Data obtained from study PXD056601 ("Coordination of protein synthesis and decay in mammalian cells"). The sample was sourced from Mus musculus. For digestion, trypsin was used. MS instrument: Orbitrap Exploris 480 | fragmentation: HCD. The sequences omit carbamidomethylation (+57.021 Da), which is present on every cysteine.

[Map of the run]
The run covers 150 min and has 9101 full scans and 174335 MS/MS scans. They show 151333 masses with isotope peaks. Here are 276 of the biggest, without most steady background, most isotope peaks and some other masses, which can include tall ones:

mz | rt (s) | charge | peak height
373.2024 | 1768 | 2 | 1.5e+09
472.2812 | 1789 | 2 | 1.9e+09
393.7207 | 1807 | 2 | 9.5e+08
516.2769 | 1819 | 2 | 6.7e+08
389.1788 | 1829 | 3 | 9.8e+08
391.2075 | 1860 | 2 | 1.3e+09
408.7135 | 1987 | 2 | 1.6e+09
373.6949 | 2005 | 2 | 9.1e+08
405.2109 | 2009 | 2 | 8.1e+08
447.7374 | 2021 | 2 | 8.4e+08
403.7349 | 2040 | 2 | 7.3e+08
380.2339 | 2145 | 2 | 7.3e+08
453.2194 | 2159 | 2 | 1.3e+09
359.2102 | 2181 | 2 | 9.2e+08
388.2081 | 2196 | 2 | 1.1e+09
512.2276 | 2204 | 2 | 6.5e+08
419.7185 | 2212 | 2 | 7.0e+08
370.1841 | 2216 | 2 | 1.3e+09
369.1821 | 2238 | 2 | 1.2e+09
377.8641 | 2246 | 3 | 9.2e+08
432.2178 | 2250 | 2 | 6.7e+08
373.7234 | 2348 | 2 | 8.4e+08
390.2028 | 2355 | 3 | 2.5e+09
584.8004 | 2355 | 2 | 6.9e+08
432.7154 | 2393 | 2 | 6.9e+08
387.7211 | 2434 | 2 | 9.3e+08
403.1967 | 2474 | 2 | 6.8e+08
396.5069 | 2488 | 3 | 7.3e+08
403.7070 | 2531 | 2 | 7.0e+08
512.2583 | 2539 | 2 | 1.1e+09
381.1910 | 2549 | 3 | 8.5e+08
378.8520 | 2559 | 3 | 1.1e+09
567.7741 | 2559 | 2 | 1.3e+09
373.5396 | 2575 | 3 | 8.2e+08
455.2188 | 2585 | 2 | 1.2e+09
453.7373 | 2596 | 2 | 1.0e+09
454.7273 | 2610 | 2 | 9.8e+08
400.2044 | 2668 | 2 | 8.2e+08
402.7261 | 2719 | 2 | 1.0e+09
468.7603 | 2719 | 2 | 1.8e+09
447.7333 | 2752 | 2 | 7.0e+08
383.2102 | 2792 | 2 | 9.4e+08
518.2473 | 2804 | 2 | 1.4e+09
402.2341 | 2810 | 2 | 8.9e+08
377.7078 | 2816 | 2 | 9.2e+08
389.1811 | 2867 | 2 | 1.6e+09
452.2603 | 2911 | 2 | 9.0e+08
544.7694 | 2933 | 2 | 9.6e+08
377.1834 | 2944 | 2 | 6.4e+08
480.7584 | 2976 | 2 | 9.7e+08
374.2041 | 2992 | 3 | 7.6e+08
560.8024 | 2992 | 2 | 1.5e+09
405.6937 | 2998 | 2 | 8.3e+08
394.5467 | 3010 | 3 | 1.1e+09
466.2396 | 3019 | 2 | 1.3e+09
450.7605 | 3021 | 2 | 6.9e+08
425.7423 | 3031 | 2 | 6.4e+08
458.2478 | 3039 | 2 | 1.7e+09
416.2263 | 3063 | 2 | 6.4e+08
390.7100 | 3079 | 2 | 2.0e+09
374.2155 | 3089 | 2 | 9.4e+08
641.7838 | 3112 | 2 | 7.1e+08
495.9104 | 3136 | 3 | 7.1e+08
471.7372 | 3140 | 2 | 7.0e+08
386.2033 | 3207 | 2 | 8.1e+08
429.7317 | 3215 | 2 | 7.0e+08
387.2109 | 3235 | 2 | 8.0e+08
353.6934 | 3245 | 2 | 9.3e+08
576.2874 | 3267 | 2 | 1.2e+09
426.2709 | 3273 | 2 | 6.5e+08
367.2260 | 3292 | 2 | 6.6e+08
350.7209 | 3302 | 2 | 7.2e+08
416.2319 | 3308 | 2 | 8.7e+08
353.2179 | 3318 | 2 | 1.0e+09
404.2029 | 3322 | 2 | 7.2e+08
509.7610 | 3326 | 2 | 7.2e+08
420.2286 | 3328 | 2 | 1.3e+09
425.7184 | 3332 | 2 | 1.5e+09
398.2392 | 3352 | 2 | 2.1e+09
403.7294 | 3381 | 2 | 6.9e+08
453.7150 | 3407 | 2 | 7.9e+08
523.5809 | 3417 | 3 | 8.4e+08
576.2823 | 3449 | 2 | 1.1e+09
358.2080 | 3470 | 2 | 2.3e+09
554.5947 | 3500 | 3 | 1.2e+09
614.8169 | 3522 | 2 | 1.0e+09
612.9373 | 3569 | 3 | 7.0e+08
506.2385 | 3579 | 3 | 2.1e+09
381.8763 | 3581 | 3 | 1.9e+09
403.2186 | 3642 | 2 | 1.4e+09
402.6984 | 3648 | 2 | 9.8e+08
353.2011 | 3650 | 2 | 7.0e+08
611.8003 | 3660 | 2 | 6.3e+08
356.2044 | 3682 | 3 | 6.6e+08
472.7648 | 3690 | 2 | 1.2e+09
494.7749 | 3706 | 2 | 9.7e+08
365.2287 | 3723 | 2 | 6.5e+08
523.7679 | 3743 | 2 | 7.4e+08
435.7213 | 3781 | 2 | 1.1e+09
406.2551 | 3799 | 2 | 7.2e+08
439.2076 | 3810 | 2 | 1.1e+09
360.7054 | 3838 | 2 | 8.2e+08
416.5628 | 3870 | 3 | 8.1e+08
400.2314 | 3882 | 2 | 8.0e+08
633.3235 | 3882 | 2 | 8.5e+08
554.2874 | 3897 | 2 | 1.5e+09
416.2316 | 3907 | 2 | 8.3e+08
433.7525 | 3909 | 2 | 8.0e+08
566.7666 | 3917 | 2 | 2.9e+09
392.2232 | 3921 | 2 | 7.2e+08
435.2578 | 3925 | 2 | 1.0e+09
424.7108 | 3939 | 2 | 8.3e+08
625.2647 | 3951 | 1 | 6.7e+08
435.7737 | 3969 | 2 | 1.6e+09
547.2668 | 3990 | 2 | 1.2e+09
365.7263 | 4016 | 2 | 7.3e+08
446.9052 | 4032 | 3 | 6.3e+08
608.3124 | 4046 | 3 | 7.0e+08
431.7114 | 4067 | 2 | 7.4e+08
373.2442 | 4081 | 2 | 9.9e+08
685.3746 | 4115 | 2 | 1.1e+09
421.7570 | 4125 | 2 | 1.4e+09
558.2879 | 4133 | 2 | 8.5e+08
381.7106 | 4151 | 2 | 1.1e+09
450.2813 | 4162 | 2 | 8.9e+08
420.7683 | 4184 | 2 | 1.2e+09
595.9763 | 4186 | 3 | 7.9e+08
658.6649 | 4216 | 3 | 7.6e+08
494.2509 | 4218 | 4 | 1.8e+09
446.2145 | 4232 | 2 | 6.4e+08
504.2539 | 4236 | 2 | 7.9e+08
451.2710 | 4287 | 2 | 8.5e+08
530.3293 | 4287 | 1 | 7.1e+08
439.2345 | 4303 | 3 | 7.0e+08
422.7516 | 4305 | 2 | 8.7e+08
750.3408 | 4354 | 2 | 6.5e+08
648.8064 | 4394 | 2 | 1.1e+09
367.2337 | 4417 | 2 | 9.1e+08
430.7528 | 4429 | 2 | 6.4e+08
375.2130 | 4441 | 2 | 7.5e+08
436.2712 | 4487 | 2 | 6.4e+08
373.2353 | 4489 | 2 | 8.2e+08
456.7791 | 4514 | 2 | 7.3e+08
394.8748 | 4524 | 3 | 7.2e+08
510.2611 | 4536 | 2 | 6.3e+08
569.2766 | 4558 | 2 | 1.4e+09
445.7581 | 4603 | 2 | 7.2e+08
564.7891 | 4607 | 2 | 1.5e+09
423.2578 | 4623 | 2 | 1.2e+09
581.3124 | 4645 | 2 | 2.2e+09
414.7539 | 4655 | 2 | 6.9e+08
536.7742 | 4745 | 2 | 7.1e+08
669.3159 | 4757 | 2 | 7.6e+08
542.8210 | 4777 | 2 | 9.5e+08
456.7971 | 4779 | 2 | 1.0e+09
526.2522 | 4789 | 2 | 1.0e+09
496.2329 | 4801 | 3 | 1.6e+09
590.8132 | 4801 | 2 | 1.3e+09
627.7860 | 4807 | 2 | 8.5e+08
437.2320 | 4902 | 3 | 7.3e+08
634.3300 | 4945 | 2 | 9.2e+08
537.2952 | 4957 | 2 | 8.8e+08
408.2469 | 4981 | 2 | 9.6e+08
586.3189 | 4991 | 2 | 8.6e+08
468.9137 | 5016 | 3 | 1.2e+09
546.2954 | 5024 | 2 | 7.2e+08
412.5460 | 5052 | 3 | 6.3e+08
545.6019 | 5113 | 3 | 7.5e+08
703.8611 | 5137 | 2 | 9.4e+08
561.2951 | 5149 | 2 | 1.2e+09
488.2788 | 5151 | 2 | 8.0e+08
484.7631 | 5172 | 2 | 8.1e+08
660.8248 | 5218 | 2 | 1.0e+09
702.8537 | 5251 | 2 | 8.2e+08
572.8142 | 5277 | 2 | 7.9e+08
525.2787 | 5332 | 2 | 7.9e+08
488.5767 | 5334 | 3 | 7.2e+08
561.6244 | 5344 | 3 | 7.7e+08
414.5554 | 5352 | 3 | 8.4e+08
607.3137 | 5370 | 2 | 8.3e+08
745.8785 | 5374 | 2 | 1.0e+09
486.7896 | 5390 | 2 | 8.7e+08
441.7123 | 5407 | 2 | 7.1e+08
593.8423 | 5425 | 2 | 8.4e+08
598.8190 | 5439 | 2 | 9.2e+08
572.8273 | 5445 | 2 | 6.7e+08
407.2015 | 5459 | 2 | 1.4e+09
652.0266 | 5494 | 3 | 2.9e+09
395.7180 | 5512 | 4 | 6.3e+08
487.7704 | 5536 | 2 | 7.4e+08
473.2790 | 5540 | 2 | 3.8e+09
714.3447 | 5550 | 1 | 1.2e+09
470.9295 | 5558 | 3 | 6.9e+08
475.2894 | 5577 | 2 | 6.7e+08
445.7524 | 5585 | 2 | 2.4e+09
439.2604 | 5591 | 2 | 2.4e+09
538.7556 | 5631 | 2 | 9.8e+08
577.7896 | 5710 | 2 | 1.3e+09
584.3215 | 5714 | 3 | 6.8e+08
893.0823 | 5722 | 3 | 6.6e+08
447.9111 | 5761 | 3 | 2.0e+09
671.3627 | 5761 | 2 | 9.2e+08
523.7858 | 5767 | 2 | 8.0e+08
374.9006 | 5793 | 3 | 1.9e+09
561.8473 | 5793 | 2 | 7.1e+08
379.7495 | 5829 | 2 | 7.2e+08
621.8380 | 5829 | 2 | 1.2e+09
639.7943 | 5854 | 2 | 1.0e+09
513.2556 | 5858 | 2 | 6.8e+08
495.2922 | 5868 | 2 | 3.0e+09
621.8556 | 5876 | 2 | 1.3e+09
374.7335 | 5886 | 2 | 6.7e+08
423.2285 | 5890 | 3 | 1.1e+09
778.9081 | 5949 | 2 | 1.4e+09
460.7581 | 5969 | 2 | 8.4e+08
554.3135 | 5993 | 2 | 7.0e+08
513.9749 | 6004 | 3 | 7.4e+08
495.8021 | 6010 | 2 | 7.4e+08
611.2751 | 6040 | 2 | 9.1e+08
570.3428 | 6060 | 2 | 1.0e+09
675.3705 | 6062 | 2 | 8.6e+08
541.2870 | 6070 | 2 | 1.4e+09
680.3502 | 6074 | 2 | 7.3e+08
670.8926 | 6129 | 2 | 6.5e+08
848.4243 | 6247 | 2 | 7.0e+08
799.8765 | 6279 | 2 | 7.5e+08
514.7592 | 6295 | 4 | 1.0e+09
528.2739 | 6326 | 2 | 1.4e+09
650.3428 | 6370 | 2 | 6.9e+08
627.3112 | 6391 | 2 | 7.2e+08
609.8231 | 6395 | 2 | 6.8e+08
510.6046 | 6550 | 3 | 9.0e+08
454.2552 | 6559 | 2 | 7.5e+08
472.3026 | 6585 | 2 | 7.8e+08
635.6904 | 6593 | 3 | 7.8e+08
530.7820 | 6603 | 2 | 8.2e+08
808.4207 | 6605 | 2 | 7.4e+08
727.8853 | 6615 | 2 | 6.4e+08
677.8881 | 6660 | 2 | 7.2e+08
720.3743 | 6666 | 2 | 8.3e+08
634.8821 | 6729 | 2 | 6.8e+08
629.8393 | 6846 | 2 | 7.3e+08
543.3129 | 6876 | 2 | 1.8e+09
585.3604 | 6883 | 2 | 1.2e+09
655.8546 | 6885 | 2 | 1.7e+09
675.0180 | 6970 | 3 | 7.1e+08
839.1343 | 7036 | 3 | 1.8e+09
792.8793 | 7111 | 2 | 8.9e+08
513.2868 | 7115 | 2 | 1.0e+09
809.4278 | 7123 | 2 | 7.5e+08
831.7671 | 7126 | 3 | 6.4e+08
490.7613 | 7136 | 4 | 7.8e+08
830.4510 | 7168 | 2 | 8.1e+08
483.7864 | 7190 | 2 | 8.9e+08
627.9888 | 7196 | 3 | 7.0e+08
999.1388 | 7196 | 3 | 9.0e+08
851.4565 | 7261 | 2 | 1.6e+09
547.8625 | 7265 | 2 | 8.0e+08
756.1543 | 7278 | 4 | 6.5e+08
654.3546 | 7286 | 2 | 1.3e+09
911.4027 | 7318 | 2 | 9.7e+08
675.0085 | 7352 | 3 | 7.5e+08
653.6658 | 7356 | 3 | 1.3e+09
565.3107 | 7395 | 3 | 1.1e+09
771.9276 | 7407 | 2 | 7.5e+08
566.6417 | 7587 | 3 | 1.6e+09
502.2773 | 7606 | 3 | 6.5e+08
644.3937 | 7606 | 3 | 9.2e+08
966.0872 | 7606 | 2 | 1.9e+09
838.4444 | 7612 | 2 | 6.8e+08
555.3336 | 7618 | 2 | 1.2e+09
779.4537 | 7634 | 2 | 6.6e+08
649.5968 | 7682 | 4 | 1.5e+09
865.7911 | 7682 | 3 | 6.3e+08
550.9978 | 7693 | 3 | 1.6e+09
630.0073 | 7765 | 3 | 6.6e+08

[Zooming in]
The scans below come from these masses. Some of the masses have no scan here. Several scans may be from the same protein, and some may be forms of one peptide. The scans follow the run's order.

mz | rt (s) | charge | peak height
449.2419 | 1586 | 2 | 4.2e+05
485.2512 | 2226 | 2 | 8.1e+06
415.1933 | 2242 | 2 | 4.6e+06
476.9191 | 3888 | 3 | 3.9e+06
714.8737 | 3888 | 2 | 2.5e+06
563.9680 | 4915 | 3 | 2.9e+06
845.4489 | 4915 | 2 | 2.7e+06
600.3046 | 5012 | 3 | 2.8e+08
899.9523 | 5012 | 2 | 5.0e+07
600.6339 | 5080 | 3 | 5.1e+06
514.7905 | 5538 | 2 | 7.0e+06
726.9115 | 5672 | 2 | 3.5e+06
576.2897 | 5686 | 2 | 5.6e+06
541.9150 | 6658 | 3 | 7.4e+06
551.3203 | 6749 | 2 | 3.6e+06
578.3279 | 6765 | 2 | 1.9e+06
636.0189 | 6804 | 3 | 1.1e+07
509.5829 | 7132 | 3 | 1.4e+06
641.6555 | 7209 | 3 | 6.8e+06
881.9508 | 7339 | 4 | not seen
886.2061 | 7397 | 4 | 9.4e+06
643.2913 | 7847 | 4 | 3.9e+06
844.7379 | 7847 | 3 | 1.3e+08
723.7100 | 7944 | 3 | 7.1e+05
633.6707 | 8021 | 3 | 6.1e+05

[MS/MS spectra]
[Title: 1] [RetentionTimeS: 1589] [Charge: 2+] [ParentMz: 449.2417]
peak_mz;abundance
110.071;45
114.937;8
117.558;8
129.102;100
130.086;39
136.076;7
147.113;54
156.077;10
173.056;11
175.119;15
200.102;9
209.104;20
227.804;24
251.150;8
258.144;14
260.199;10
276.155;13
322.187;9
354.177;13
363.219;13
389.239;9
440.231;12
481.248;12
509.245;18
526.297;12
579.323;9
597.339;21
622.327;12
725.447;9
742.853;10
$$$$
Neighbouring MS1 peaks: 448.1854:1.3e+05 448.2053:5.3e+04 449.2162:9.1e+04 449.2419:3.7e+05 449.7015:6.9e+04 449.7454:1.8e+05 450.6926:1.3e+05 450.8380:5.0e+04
Sequences that fit:
1) GDKAHIEK: very high
Peaks accounted for: 110.071 immonium H, 129.102 y1-H2O+, 130.086 y1-NH3+, 147.113 y1+, 173.056 b2+, 209.104 AH internal, 251.150 HI internal, 258.144 y2-H2O+, 276.155 y2+, 322.187 AHI internal, 354.177 b4-H2O+, 363.219 y6++, 389.239 y3+, 440.231 prec-H2O++, 481.248 a5+, 509.245 b5+, 526.297 y4+, 579.323 y5-H2O+, 597.339 y5+, 622.327 b6+

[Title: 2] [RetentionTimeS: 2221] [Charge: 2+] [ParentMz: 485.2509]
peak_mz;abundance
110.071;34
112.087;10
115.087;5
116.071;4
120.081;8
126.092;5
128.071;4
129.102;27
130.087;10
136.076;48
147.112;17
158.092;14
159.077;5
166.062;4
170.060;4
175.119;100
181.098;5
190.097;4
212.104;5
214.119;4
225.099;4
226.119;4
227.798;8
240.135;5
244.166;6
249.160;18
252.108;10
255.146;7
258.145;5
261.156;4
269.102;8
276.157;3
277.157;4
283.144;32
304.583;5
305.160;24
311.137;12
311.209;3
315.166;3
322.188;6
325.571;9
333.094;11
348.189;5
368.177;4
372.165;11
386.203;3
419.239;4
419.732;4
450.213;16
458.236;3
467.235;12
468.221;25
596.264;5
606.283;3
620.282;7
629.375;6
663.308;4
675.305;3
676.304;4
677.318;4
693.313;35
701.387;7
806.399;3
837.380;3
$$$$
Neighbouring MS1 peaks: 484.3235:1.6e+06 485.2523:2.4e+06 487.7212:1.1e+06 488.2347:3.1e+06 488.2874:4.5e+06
Sequences that fit:
1) MHVNNINK: high
Peaks accounted for: 110.071 immonium H, 129.102 y1-H2O+, 130.087 y1-NH3+, 147.112 y1+, 261.156 y2+, 269.102 b2+, 368.177 b3+, 419.732 y7++, 596.264 b5+, 701.387 y6+

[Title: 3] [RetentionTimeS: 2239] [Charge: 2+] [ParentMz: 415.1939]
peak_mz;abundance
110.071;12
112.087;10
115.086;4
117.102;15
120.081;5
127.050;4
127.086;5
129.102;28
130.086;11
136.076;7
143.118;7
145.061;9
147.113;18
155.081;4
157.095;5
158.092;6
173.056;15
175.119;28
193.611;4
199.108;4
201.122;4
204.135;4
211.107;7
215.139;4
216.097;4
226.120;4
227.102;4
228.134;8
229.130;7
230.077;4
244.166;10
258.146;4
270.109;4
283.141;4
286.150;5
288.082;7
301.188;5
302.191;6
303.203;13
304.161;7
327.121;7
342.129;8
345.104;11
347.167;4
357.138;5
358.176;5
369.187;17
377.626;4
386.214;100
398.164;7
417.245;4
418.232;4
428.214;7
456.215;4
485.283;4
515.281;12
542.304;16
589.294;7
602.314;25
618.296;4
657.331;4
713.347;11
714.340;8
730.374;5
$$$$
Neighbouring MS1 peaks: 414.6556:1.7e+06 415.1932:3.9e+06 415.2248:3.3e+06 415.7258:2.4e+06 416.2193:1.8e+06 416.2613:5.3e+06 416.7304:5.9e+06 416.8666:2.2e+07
Sequences that fit:
1) DGDGVPGGR: very high
Peaks accounted for: 112.087 immonium R-NH3, 145.061 a2+, 158.092 y1-NH3+, 173.056 b2+, 175.119 y1+, 193.611 y4++, 230.077 GDG internal, 288.082 b3+, 345.104 b4+, 369.187 y4-NH3+, 386.214 y4+, 485.283 y5+, 542.304 y6+, 657.331 y7+
Probably mixed in: VQSPDGVK (2+, m/z 415.22): 147.113 y1+, 228.134 b2+, 303.203 y3+, 418.232 y4+, 515.281 y5+, 602.314 y6+, 730.374 y7+

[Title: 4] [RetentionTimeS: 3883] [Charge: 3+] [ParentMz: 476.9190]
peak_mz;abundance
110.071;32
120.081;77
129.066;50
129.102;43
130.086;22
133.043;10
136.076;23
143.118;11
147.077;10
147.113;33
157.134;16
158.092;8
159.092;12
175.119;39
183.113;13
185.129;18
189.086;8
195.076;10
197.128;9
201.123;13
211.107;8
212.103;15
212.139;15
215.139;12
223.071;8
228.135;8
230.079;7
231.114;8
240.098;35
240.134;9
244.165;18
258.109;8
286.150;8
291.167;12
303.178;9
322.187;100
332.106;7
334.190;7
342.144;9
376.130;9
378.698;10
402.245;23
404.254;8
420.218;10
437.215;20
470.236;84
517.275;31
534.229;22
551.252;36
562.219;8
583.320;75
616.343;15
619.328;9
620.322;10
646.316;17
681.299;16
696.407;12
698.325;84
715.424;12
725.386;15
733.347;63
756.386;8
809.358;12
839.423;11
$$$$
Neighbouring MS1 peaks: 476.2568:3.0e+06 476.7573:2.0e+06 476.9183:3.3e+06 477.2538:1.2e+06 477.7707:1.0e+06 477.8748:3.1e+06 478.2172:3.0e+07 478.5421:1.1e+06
Sequences that fit:
1) TRPDLISEDVQR: very high
Peaks accounted for: 158.092 y1-NH3+, 175.119 y1+, 286.150 y2-NH3+, 303.178 y2+, 332.106 SED internal, 402.245 y3+, 470.236 b4+, 517.275 y4+, 583.320 b5+, 646.316 y5+, 696.407 b6+, 733.347 y6+

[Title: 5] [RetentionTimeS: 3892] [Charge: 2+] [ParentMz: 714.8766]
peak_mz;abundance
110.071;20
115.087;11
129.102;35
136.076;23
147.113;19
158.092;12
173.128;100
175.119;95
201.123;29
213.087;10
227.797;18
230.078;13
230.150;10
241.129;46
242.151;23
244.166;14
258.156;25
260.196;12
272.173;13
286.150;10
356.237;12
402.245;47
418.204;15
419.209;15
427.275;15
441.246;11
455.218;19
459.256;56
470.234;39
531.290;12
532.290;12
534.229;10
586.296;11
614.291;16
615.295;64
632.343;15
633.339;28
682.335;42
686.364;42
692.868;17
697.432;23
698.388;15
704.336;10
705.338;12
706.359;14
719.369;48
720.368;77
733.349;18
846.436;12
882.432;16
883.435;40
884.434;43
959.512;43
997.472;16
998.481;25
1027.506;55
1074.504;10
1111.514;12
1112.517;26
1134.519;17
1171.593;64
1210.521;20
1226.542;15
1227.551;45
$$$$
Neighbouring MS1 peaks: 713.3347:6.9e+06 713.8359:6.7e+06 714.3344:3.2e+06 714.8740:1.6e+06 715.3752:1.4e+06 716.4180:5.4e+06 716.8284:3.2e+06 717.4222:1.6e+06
Same neutral mass as scan 4, in a different charge state and at about the same time. The peaks in common include that scan's b4+, y1+, y3+ and y6+.
Sequences that fit:
1) TRPDLISEDVQR: very high
Peaks accounted for: 158.092 y1-NH3+, 175.119 y1+, 241.129 b2-NH3+, 258.156 b2+, 286.150 y2-NH3+, 402.245 y3+, 470.234 b4+, 586.296 y10++, 706.359 prec-NH3++, 733.349 y6+, 846.436 y7+, 959.512 y8+, 1027.506 b9+, 1171.593 y10+
Probably mixed in: SLDNNYSTLNER (2+, m/z 713.33): 201.123 b2+, 418.204 y3+, 531.290 y4+, 719.369 y6+, 882.432 y7+

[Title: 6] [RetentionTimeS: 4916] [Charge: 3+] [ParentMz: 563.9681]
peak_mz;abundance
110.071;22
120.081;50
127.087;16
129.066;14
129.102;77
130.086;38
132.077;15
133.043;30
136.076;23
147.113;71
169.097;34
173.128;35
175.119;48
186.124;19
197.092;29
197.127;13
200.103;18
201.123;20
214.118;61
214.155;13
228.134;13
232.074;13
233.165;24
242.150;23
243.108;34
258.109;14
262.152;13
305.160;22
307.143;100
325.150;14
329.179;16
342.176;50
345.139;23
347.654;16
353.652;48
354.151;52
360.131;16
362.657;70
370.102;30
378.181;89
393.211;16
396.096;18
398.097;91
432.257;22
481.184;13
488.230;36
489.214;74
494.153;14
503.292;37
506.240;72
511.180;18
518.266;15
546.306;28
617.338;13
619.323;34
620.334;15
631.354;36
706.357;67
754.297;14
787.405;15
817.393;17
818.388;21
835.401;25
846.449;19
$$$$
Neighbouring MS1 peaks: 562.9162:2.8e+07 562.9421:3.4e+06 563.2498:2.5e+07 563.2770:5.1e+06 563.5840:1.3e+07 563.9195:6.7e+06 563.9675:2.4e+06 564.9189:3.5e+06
Sequences that fit:
1) FIQEVVQSQQAAVSR: very high
Peaks accounted for: 120.081 immonium F, 175.119 y1+, 233.165 a2+, 262.152 y2+, 432.257 y4+, 503.292 y5+, 518.266 b4+, 617.338 b5+, 631.354 y6+, 706.357 y13-H2O++, 846.449 y8+

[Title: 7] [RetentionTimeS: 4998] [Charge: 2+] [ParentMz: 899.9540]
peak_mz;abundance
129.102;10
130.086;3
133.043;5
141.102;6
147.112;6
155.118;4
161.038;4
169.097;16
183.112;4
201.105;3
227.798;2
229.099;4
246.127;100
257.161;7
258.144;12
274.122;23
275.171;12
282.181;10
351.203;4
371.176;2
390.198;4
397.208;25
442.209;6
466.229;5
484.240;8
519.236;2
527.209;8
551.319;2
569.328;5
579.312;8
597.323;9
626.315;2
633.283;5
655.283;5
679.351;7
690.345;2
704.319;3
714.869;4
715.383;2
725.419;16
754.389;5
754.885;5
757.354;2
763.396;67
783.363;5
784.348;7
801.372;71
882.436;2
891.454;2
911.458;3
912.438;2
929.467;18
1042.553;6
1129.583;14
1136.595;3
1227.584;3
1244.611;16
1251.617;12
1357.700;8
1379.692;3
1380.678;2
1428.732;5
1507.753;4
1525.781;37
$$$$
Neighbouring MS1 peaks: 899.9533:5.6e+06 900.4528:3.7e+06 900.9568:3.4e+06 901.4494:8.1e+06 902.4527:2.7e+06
Sequences that fit:
1) CIPALDSLKPANEDQK: very high
Peaks accounted for: 129.102 y1-H2O+, 130.086 y1-NH3+, 133.043 a1+, 141.102 PA-CO internal, 147.112 y1+, 169.097 PA internal, 246.127 a2+, 257.161 y2-H2O+, 258.144 y2-NH3+, 274.122 b2+, 275.171 y2+, 282.181 IPA internal, 371.176 b3+, 390.198 y3+, 397.208 PALD internal, 442.209 b4+, 484.240 PALDS internal, 519.236 y4+, 527.209 PANED internal, 597.323 PALDSL internal, 633.283 y5+, 679.351 y12++, 704.319 y6+, 714.869 y13++, 754.389 y14-H2O++, 754.885 y14-NH3++, 757.354 b7+, 763.396 y14++, 783.363 y7-H2O+, 784.348 y7-NH3+, 801.372 y7+, 911.458 y8-H2O+, 912.438 y8-NH3+, 929.467 y8+, 1042.553 y9+, 1129.583 y10+, 1227.584 y11-NH3+, 1244.611 y11+, 1357.700 y12+, 1428.732 y13+, 1525.781 y14+

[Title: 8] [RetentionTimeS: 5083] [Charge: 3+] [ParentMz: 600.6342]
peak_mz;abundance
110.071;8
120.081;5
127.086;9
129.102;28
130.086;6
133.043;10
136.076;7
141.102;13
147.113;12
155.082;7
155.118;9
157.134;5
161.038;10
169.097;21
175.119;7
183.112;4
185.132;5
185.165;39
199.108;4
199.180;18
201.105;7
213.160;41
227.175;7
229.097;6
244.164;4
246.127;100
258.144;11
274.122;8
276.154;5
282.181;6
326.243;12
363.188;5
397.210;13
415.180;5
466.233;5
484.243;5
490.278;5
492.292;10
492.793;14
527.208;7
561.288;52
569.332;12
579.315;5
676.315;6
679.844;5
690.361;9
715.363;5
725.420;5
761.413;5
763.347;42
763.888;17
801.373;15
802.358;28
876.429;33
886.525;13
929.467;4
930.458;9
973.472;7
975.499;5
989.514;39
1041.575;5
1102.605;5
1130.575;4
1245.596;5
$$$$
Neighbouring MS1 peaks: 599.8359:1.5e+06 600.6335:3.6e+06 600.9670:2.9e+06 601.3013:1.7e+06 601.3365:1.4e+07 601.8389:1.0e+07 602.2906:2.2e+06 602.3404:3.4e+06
Against scan 7, this peptide measures about 0.99 Da heavier. The peaks in common include scan 7's b2+ and y1+. Moved by the same mass: scan 7's y2+ to 276.154, y7+ to 802.358, y8+ to 930.458, y10+ to 1130.575, y11+ to 1245.596.
Sequences that fit:
1) CIPALDSLKPANEDQ[Deamidated]K: high
Peaks accounted for: 129.102 y1-H2O+, 130.086 y1-NH3+, 133.043 a1+, 147.113 y1+, 246.127 a2+, 258.144 y2-H2O+, 274.122 b2+, 276.154 y2+, 282.181 IPA internal, 397.210 PALD internal, 484.243 PALDS internal, 527.208 PANED internal, 679.844 y12++, 715.363 y13++, 763.888 y14++, 802.358 y7+, 930.458 y8+, 1130.575 y10+, 1245.596 y11+

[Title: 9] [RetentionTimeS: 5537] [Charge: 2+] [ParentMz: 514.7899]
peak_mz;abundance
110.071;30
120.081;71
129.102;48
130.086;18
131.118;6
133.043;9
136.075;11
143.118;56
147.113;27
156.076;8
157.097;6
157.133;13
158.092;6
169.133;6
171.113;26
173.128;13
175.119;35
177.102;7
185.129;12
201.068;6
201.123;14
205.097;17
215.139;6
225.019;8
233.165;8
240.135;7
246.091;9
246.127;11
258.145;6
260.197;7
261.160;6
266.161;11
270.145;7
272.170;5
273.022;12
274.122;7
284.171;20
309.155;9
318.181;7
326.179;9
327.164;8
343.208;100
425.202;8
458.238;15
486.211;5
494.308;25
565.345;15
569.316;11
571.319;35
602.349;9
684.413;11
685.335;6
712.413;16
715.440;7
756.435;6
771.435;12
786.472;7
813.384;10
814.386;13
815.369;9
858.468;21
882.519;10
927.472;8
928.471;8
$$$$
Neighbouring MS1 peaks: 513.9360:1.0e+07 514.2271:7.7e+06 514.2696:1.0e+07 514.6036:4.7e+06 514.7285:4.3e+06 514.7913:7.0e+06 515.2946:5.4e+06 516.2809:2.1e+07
Sequences that fit:
1) GLSSILDPAR: very high
Peaks accounted for: 143.118 a2+, 158.092 y1-NH3+, 171.113 b2+, 175.119 y1+, 240.135 b3-H2O+, 258.145 b3+, 326.179 y3-NH3+, 327.164 b4-H2O+, 343.208 y3+, 458.238 y4+, 571.319 y5+, 771.435 y7+, 858.468 y8+

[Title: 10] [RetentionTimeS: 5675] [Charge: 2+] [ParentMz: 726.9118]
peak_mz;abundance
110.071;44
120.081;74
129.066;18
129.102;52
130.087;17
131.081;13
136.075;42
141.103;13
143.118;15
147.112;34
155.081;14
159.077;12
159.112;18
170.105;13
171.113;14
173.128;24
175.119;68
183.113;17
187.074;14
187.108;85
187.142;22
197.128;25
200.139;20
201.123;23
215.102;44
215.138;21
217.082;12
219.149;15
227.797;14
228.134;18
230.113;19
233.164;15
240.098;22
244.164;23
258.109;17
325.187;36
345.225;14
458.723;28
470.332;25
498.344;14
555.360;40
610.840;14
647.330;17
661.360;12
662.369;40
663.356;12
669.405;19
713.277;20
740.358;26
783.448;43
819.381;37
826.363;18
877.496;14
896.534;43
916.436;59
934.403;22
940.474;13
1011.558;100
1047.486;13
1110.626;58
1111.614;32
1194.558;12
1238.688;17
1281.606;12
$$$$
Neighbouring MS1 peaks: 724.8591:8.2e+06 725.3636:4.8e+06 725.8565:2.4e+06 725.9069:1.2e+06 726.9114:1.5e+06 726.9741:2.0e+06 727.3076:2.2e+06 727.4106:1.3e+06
Sequences that fit:
1) LTQVDLNNPIAVR: very high
Peaks accounted for: 175.119 y1+, 187.142 a2+, 197.128 b2-H2O+, 215.138 b2+, 325.187 b3-H2O+, 345.225 y3+, 555.360 y5+, 610.840 y11-H2O++, 661.360 y12-H2O++, 669.405 y6+, 783.448 y7+, 896.534 y8+, 1011.558 y9+, 1110.626 y10+, 1238.688 y11+

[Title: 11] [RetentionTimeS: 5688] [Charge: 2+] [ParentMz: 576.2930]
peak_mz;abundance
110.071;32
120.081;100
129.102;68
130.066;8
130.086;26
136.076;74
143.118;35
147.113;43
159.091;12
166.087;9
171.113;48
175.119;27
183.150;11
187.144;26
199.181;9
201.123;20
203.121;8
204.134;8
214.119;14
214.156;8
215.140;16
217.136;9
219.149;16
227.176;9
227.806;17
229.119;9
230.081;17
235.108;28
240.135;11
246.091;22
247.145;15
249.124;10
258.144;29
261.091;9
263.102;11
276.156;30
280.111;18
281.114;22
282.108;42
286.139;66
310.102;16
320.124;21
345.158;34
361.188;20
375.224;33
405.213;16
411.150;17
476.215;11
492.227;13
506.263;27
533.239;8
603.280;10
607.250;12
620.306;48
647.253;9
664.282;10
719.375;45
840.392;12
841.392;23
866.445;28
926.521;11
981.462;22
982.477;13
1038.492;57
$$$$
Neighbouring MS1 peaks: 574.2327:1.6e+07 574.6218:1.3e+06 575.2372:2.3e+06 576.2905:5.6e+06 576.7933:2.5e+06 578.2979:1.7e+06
Sequences that fit:
1) LGDFVNMVEK: very high
Peaks accounted for: 120.081 immonium F, 129.102 y1-H2O+, 130.086 y1-NH3+, 143.118 a2+, 147.113 y1+, 171.113 b2+, 201.123 VE-CO internal, 214.119 VN internal, 219.149 FV-CO internal, 229.119 VE internal, 235.108 DF-CO internal, 246.091 NM internal, 247.145 FV internal, 258.144 a3+, 263.102 DF internal, 276.156 y2+, 286.139 b3+, 320.124 GDF internal, 345.158 VNM internal, 361.188 FVN internal, 375.224 y3+, 476.215 DFVN internal, 492.227 FVNM internal, 506.263 y4+, 603.280 y5-NH3+, 620.306 y5+, 719.375 y6+, 866.445 y7+, 981.462 y8+, 1038.492 y9+

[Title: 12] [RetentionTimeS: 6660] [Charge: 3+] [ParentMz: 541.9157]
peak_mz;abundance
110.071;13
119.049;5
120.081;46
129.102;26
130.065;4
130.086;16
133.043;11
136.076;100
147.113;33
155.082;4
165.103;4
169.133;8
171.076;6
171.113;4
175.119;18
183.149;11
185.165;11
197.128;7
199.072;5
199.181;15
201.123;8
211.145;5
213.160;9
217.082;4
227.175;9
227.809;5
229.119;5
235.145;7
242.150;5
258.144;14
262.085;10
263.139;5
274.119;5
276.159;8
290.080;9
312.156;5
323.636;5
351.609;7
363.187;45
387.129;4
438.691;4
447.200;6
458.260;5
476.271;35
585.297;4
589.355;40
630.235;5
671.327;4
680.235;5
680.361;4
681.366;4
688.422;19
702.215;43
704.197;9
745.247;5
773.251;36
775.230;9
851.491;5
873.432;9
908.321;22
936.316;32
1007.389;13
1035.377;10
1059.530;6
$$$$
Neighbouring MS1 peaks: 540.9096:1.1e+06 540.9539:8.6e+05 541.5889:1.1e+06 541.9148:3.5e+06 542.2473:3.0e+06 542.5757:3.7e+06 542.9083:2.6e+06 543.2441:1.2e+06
Sequences that fit:
1) CEFQDAYVLLSEK with a sodium ion in place of a proton (+21.982 Da) (unlocalised): high
Peaks accounted for: 120.081 immonium F, 129.102 y1-H2O+, 130.086 y1-NH3+, 133.043 a1+, 136.076 immonium Y, 147.113 y1+, 185.165 VL-CO internal, 199.072 SE-H2O internal, 199.181 LL-CO internal, 201.123 LS internal, 213.160 VL internal, 217.082 SE internal, 227.175 LL internal, 235.145 YV-CO internal, 258.144 y2-H2O+, 262.085 a2+, 263.139 YV internal, 290.080 b2+, 363.187 y3+, 458.260 y4-H2O+, 476.271 y4+, 585.297 y10-H2O++, 589.355 y5+, 688.422 y6+, 702.215 b5+, 773.251 b6+, 851.491 y7+, 908.321 a7+, 936.316 b7+, 1007.389 a8+, 1035.377 b8+, 1059.530 y9+

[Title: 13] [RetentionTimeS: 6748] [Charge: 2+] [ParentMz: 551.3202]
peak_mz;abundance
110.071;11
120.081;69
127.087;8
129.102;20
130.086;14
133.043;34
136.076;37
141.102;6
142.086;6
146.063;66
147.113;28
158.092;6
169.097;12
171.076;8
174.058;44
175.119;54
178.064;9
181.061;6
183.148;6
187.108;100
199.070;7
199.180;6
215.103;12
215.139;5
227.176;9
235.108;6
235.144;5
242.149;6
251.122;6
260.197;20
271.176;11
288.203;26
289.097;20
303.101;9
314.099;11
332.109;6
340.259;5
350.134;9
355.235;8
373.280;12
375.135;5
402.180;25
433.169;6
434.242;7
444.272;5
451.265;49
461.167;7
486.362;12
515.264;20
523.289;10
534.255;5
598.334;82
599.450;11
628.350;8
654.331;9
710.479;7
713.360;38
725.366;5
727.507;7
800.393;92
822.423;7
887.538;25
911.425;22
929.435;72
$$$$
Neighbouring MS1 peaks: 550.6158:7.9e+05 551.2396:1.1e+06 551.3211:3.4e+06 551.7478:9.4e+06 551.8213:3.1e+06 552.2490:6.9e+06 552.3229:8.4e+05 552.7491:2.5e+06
Sequences that fit:
1) DVCQLLILK: very high
Peaks accounted for: 129.102 y1-H2O+, 130.086 y1-NH3+, 133.043 immonium C(cam), 147.113 y1+, 187.108 a2+, 215.103 b2+, 260.197 y2+, 340.259 LLI internal, 355.235 QLL internal, 373.280 y3+, 375.135 b3+, 402.180 CQL internal, 444.272 y7++, 486.362 y4+, 515.264 CQLL internal, 599.450 y5+, 710.479 y6-NH3+, 727.507 y6+, 887.538 y7+

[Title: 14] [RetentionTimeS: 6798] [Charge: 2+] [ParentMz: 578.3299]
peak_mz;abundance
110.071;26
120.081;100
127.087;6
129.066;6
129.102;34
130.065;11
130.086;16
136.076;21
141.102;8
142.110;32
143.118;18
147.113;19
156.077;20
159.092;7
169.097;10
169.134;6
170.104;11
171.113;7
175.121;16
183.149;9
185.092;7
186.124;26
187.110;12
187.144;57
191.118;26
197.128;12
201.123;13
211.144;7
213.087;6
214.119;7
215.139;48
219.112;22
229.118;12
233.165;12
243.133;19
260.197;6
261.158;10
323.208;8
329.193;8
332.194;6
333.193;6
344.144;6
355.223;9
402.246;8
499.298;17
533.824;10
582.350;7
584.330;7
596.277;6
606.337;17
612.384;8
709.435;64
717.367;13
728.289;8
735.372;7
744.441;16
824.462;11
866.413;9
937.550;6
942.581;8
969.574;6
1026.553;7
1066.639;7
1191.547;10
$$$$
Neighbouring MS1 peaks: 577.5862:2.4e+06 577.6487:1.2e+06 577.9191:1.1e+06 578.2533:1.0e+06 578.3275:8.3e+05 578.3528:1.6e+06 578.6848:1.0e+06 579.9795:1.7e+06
Sequences that fit:
1) AFIDPLGLPGR: very high
Peaks accounted for: 120.081 immonium F, 175.121 y1+, 191.118 a2+, 219.112 b2+, 329.193 y3+, 332.194 b3+, 355.223 y7++, 499.298 y5+, 612.384 y6+, 709.435 y7+, 824.462 y8+, 937.550 y9+

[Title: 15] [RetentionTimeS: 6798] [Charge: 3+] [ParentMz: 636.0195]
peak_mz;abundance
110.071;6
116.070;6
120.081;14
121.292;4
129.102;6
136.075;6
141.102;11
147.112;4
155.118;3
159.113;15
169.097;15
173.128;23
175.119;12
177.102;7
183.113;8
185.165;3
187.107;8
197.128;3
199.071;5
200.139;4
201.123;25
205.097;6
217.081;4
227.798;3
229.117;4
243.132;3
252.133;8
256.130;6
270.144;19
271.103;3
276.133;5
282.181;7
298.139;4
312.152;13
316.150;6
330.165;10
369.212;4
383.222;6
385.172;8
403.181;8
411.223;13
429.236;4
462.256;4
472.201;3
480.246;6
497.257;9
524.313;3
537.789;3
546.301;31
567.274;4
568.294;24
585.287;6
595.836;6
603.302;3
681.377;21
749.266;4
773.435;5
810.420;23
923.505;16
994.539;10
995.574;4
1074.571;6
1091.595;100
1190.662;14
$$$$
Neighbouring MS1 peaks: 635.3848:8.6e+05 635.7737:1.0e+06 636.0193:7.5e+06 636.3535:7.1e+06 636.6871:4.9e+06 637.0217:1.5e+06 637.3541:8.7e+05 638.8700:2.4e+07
Sequences that fit:
1) ISSVQ[Deamidated]SIVPALEIANAHR: moderate
2) ISSVQSIVPALEIANAHR selected as M+1: very low
Either deamidation, or the instrument picked a heavier isotope.
Fragments explained for the leading candidate: 110.071 immonium H, 141.102 PA-CO internal, 159.113 SV-CO internal, 169.097 PA internal, 173.128 a2+, 175.119 y1+, 183.113 b2-H2O+, 187.107 SV internal, 197.128 VP internal, 199.071 Q[Deamidated]S-H2O internal, 201.123 b2+, 217.081 Q[Deamidated]S internal, 229.117 VQ[Deamidated] internal, 243.132 LE internal, 270.144 b3-H2O+, 282.181 PAL internal, 298.139 SVQ[Deamidated]-H2O internal, 316.150 SVQ[Deamidated] internal, 330.165 Q[Deamidated]SI internal, 369.212 b4-H2O+, 403.181 SSVQ[Deamidated] internal, 411.223 PALE internal, 429.236 VQ[Deamidated]SI internal, 462.256 y8++, 497.257 y4+, 537.789 y10-NH3++, 546.301 y10++, 568.294 y5+, 585.287 b6-H2O+, 595.836 y11++, 603.302 b6+, 681.377 y6+, 810.420 y7+, 923.505 y8+, 994.539 y9+, 1074.571 y10-NH3+, 1091.595 y10+, 1190.662 y11+

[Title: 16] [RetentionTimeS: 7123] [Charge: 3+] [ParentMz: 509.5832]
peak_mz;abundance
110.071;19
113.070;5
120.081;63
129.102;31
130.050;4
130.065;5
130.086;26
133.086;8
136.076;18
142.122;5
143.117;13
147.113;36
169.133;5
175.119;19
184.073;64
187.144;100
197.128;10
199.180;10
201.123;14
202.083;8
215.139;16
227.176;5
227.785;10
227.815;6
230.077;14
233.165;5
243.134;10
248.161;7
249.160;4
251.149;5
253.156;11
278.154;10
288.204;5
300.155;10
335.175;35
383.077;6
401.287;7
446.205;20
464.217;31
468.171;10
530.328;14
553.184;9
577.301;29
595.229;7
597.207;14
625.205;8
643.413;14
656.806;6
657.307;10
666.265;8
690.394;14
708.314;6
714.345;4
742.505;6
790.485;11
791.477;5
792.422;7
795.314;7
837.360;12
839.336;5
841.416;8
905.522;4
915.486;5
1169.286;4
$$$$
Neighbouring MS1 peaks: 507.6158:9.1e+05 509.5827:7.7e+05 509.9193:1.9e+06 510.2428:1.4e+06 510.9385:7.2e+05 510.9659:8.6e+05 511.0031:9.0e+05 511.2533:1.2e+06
Sequences that fit:
1) TLNDELEIIEGMK with a sodium ion in place of a proton (+21.982 Da) (unlocalised): high
Peaks accounted for: 129.102 y1-H2O+, 130.086 y1-NH3+, 147.113 y1+, 187.144 a2+, 197.128 b2-H2O+, 215.139 b2+, 278.154 y2+, 300.155 IEG internal, 335.175 y3+, 446.205 y4-H2O+, 464.217 y4+, 577.301 y5+, 595.229 b5+, 656.806 y11++, 657.307 y11++ 13C, 708.314 b6+, 837.360 b7+, 915.486 y8-NH3+

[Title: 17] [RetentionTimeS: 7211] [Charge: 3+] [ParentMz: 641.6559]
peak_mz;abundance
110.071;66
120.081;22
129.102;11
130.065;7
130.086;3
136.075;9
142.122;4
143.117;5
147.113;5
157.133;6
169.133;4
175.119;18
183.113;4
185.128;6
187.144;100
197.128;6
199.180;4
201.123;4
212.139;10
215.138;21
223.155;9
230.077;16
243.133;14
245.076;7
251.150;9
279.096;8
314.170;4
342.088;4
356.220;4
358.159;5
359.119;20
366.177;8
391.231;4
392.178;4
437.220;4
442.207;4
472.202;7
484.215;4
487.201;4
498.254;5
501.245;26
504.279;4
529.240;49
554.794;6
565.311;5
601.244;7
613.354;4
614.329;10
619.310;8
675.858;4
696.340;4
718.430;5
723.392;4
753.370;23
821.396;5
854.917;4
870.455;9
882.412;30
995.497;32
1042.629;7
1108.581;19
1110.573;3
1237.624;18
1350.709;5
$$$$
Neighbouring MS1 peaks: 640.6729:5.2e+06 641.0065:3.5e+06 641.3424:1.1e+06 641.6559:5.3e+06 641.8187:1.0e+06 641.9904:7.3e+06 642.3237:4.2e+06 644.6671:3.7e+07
Sequences that fit:
1) TLNDELEIIEGMKFDR: very high
Peaks accounted for: 120.081 immonium F, 175.119 y1+, 187.144 a2+, 197.128 b2-H2O+, 215.138 b2+, 230.077 ND internal, 243.133 EL internal, 245.076 DE internal, 356.220 LEI internal, 358.159 DEL internal, 359.119 NDE internal, 472.202 LNDE internal, 487.201 DELE internal, 498.254 y8++, 554.794 y9++, 565.311 y4+, 619.310 y10++, 675.858 y11++, 753.370 y6+, 854.917 y14++, 882.412 y7+, 995.497 y8+, 1108.581 y9+, 1237.624 y10+, 1350.709 y11+

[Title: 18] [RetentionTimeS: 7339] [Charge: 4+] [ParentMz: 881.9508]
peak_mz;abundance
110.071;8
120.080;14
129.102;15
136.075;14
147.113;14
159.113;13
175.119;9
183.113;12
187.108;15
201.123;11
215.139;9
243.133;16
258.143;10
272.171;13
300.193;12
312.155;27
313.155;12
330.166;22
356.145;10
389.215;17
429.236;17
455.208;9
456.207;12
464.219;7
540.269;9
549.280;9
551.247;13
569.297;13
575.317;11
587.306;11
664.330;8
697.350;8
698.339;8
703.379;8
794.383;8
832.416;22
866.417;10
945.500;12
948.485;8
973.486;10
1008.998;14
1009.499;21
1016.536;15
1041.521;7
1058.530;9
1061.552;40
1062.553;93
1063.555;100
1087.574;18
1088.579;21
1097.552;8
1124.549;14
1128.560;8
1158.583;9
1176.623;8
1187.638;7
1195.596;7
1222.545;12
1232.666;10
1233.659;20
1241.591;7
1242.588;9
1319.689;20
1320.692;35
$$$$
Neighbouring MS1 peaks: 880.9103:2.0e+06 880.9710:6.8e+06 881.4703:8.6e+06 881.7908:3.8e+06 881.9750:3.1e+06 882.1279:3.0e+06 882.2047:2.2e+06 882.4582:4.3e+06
Sequences that fit:
1) QSKPVTTPEEIAQVATISAN[Ammonia-loss]GDKDIGNIISDAMK: very low
Peaks accounted for: 129.102 y1-H2O+, 147.113 y1+, 356.145 PEE internal, 389.215 y7++, 429.236 IISD internal, 464.219 y4+, 540.269 b10-H2O++, 549.280 b10++, 551.247 y5+, 664.330 y6+, 832.416 b16-NH3++, 866.417 y17++, 948.485 y9+, 973.486 y19++, 1008.998 y20++, 1009.499 y20++ 13C, 1058.530 y21++, 1061.552 y10+, 1097.552 b10+, 1158.583 y11-H2O+

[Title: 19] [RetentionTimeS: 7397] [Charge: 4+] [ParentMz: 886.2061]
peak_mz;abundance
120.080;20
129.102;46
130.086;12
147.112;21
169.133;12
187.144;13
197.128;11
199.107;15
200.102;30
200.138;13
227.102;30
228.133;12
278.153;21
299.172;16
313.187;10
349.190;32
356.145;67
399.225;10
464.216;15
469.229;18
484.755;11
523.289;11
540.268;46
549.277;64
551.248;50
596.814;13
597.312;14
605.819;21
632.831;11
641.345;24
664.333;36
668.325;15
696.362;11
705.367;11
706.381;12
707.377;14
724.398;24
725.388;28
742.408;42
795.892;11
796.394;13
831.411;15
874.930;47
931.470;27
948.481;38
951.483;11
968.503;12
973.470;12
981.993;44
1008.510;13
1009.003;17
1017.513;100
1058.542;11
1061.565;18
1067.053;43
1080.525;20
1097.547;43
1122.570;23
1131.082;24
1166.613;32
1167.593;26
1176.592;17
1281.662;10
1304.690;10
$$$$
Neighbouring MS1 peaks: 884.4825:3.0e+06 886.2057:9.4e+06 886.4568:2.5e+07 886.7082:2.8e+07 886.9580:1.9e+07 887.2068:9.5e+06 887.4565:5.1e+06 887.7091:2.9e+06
Sequences that fit:
1) QSKPVTTPEEIAQVATISANGDKDIGNIISDAMK: very high
Peaks accounted for: 129.102 y1-H2O+, 130.086 y1-NH3+, 147.112 y1+, 169.133 PV-CO internal, 197.128 PV internal, 199.107 TP internal, 200.102 AQ internal, 200.138 QV-CO internal, 227.102 PE internal, 228.133 QV internal, 278.153 y2+, 299.172 AQV internal, 313.187 SKP internal, 349.190 y3+, 356.145 PEE internal, 399.225 PVTT internal, 464.216 y4+, 469.229 PEEI internal, 484.755 b9++, 523.289 b5-NH3+, 540.268 b10-H2O++, 549.277 b10++, 551.248 y5+, 596.814 b11-H2O++, 597.312 b11-H2O++ 13C, 605.819 b11++, 664.333 y6+, 668.325 PEEIAQ internal, 696.362 b13-H2O++, 705.367 b13++, 724.398 b7-H2O+, 725.388 b7-NH3+, 742.408 b7+, 795.892 y15++, 796.394 y15++ 13C, 831.411 y16++, 874.930 y17++, 931.470 y18++, 948.481 y9+, 951.483 b9-NH3+, 968.503 b9+, 981.993 y19++, 1008.510 y20-H2O++, 1009.003 y20-NH3++, 1017.513 y20++, 1058.542 y21-NH3++, 1061.565 y10+, 1067.053 y21++, 1080.525 b10-NH3+, 1097.547 b10+, 1122.570 y22-NH3++, 1131.082 y22++, 1176.592 y11+, 1281.662 b12+, 1304.690 y12+

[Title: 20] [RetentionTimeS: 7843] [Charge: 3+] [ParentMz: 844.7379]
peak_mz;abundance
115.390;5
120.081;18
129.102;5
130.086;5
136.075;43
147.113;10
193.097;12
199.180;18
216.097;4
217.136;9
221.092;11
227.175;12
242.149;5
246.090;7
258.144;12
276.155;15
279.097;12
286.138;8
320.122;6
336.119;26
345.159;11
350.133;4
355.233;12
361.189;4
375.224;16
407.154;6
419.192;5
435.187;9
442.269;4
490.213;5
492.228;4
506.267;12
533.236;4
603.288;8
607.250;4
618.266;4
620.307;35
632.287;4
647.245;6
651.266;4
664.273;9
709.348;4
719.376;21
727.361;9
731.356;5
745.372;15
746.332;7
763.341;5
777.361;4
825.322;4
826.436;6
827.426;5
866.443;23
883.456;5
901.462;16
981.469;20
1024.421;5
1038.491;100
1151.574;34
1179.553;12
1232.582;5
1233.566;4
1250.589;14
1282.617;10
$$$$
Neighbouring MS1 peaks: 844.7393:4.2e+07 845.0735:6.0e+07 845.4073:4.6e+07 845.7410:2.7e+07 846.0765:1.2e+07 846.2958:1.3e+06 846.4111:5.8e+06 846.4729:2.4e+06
Relative to scan 11, the neutral mass is about 1380.62 Da heavier. Shared peaks include scan 11's y2+, y3+, y4+, y5+, y6+, y7+, y8+ and y9+.
Sequences that fit:
1) ILQSSSEVGYDAMLGDFVNMVEK: very high
Peaks accounted for: 120.081 immonium F, 129.102 y1-H2O+, 130.086 y1-NH3+, 136.075 immonium Y, 147.113 y1+, 193.097 GY-CO internal, 199.180 a2+, 216.097 QS internal, 221.092 GY internal, 227.175 b2+, 242.149 LQ internal, 246.090 NM internal, 258.144 y2-H2O+, 276.155 y2+, 279.097 YD internal, 286.138 EVG internal, 320.122 GDF internal, 336.119 GYD internal, 345.159 VNM internal, 350.133 YDA internal, 355.233 b3+, 361.189 FVN internal, 375.224 y3+, 407.154 GYDA internal, 419.192 GDFV internal, 435.187 VGYD internal, 442.269 b4+, 492.228 FVNM internal, 506.267 y4+, 620.307 y5+, 719.376 y6+, 727.361 b7-H2O+, 745.372 b7+, 826.436 b8-H2O+, 866.443 y7+, 883.456 b9-H2O+, 901.462 b9+, 981.469 y8+, 1038.491 y9+, 1151.574 y10+, 1179.553 b11+, 1232.582 b12-H2O+, 1233.566 b12-NH3+, 1250.589 b12+, 1282.617 y11+

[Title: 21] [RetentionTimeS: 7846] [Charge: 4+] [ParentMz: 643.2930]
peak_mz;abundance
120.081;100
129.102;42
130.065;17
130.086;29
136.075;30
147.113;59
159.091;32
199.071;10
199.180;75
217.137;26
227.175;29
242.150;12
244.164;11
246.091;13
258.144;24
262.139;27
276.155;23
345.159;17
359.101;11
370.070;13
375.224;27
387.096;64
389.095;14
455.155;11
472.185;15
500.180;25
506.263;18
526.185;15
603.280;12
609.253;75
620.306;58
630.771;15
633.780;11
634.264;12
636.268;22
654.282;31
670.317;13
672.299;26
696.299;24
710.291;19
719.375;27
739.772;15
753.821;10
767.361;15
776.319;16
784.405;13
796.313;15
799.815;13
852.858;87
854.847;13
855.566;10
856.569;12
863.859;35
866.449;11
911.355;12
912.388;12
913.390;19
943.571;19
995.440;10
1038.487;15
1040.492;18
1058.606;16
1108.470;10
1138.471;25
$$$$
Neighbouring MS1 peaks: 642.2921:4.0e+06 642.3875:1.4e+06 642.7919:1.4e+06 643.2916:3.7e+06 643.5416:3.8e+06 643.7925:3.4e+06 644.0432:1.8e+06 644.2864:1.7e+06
Relative to scan 20, this peptide measures about 37.95 Da heavier. The peaks in common include scan 20's y1+, y2+, y3+, y4+, y5+, y6+, y7+ and y9+.
Sequences that fit:
1) ILQSSSEVGYDAMLGDFVNMVEK with a calcium ion in place of two protons (+37.947 Da) (unlocalised): high
Peaks accounted for: 120.081 immonium F, 129.102 y1-H2O+, 130.086 y1-NH3+, 136.075 immonium Y, 147.113 y1+, 199.180 a2+, 227.175 b2+, 242.150 LQ internal, 246.091 NM internal, 258.144 y2-H2O+, 276.155 y2+, 345.159 VNM internal, 375.224 y3+, 506.263 y4+, 603.280 y5-NH3+, 620.306 y5+, 719.375 y6+, 753.821 y13++, 854.847 y15-H2O++, 863.859 y15++, 866.449 y7+, 913.390 y16++, 1038.487 y9+, 1108.470 y20++

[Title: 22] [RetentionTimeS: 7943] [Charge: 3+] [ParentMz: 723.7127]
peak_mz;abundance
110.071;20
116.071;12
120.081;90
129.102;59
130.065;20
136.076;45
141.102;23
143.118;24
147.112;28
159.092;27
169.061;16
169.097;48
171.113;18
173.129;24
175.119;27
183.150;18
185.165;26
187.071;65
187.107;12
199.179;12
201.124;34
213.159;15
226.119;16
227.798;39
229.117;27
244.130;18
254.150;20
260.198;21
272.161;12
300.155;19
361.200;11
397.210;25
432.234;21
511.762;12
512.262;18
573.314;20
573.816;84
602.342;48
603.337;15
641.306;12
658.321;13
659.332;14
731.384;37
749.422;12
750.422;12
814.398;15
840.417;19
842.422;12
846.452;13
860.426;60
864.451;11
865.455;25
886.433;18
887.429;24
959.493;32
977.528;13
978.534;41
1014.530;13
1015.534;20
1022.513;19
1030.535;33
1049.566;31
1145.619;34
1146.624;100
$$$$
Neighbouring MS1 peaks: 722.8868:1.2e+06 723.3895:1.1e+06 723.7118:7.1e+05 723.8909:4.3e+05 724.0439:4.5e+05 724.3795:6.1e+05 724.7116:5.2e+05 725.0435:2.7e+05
Sequences that fit:
1) VIDNPTEALSVAVEEGLAWR: very high
Peaks accounted for: 159.092 immonium W, 175.119 y1+, 185.165 a2+, 213.159 b2+, 254.150 ALS-H2O internal, 272.161 ALS internal, 300.155 AVE internal, 361.200 y2+, 432.234 y3+, 602.342 y5+, 731.384 y6+, 840.417 b8+, 842.422 y7-H2O+, 860.426 y7+, 864.451 y16++, 959.493 y8+, 1022.513 b10-H2O+, 1030.535 y9+

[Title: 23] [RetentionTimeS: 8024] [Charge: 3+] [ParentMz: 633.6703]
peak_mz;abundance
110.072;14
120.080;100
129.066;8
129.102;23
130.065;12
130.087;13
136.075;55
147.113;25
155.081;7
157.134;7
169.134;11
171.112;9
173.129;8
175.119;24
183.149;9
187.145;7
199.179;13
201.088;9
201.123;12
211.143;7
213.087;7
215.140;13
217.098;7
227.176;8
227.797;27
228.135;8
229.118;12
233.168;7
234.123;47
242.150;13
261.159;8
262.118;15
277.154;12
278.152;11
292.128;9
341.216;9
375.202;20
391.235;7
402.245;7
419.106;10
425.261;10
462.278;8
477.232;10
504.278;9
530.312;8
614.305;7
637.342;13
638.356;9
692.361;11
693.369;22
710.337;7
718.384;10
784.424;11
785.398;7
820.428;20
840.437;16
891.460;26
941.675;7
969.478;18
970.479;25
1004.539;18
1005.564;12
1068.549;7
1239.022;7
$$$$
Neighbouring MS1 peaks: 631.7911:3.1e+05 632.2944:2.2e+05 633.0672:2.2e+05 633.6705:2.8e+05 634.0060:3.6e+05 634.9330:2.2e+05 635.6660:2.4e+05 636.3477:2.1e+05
Sequences that fit:
1) FTDLIQLVEFYQLNR: very high
Peaks accounted for: 120.080 immonium F, 136.075 immonium Y, 175.119 y1+, 341.216 QLV internal, 402.245 y3+, 477.232 b4+, 530.312 y4+, 693.369 y5+, 718.384 b6+, 840.437 y6+, 969.478 y7+, 1068.549 y8+

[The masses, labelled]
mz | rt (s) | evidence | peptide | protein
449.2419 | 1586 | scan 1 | GDKAHIEK | Hspd1
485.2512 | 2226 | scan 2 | MHVNNINK | Naalad2
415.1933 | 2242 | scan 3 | DGDGVPGGR | Arhgef1
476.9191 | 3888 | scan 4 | TRPDLISEDVQR | Arhgef1
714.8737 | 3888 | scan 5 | TRPDLISEDVQR | Arhgef1
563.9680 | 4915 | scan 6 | FIQEVVQSQQAAVSR | Arhgef1
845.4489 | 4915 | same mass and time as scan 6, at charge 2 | FIQEVVQSQQAAVSR | Arhgef1
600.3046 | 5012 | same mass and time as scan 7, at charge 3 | CIPALDSLKPANEDQK | Hspd1
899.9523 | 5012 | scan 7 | CIPALDSLKPANEDQK | Hspd1
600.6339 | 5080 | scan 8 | CIPALDSLKPANEDQ[Deamidated]K | Hspd1
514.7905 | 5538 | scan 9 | GLSSILDPAR | Arhgef1
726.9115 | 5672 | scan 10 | LTQVDLNNPIAVR | Naalad2
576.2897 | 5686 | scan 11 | LGDFVNMVEK | Hspd1
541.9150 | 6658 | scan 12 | CEFQDAYVLLSEK with a sodium ion in place of a proton (+21.982 Da) (unlocalised) | Hspd1
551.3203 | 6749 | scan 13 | DVCQLLILK | Grb14
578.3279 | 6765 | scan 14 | AFIDPLGLPGR | Naalad2 (or a close relative)
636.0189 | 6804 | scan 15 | ISSVQ[Deamidated]SIVPALEIANAHR (uncertain) | Hspd1
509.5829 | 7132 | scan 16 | TLNDELEIIEGMK + a sodium ion in place of a proton (+21.982 Da) (site open) | Hspd1
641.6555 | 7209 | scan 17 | TLNDELEIIEGMKFDR | Hspd1
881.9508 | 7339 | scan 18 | QSKPVTTPEEIAQVATISAN[Ammonia-loss]GDKDIGNIISDAMK (only a guess) | Hspd1, if the peptide is right
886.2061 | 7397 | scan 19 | QSKPVTTPEEIAQVATISANGDKDIGNIISDAMK | Hspd1
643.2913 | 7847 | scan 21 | ILQSSSEVGYDAMLGDFVNMVEK with a calcium ion in place of two protons (+37.947 Da); the site is not settled | Hspd1
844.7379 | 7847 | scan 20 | ILQSSSEVGYDAMLGDFVNMVEK | Hspd1
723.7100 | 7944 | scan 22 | VIDNPTEALSVAVEEGLAWR | Grb14
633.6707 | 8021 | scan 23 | FTDLIQLVEFYQLNR | Grb14

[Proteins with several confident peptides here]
- Scans 1, 7, 8, 11, 12, 15, 16, 17, 19, 20 and 21: 9 peptides of 60 kDa heat shock protein, mitochondrial (Hspd1, P63038). These scans cover residues 158-191, 206-221, 237-249, 251-268, 362-369, 447-462 and 494-516 of its 573 residues. Scan 18 may belong here too.
- Scans 2, 10 and 14: 3 peptides of N-acetylated-alpha-linked acidic dipeptidase 2 (Naalad2, Q9CZR2). These scans cover residues 334-341, 640-652 and 664-674 of its 740 residues. 1 of the peptides could also come from a close relative.
- Scans 3, 4, 5, 6 and 9: 4 peptides of Rho guanine nucleotide exchange factor 1 (Arhgef1, Q61210). These scans cover residues 123-134, 136-150, 262-271 and 851-859 of its 920 residues.
- Scans 13, 22 and 23: 3 peptides of Growth factor receptor-bound protein 14 (Grb14, Q9JLM9). These scans cover residues 130-138, 386-405 and 508-522 of its 538 residues.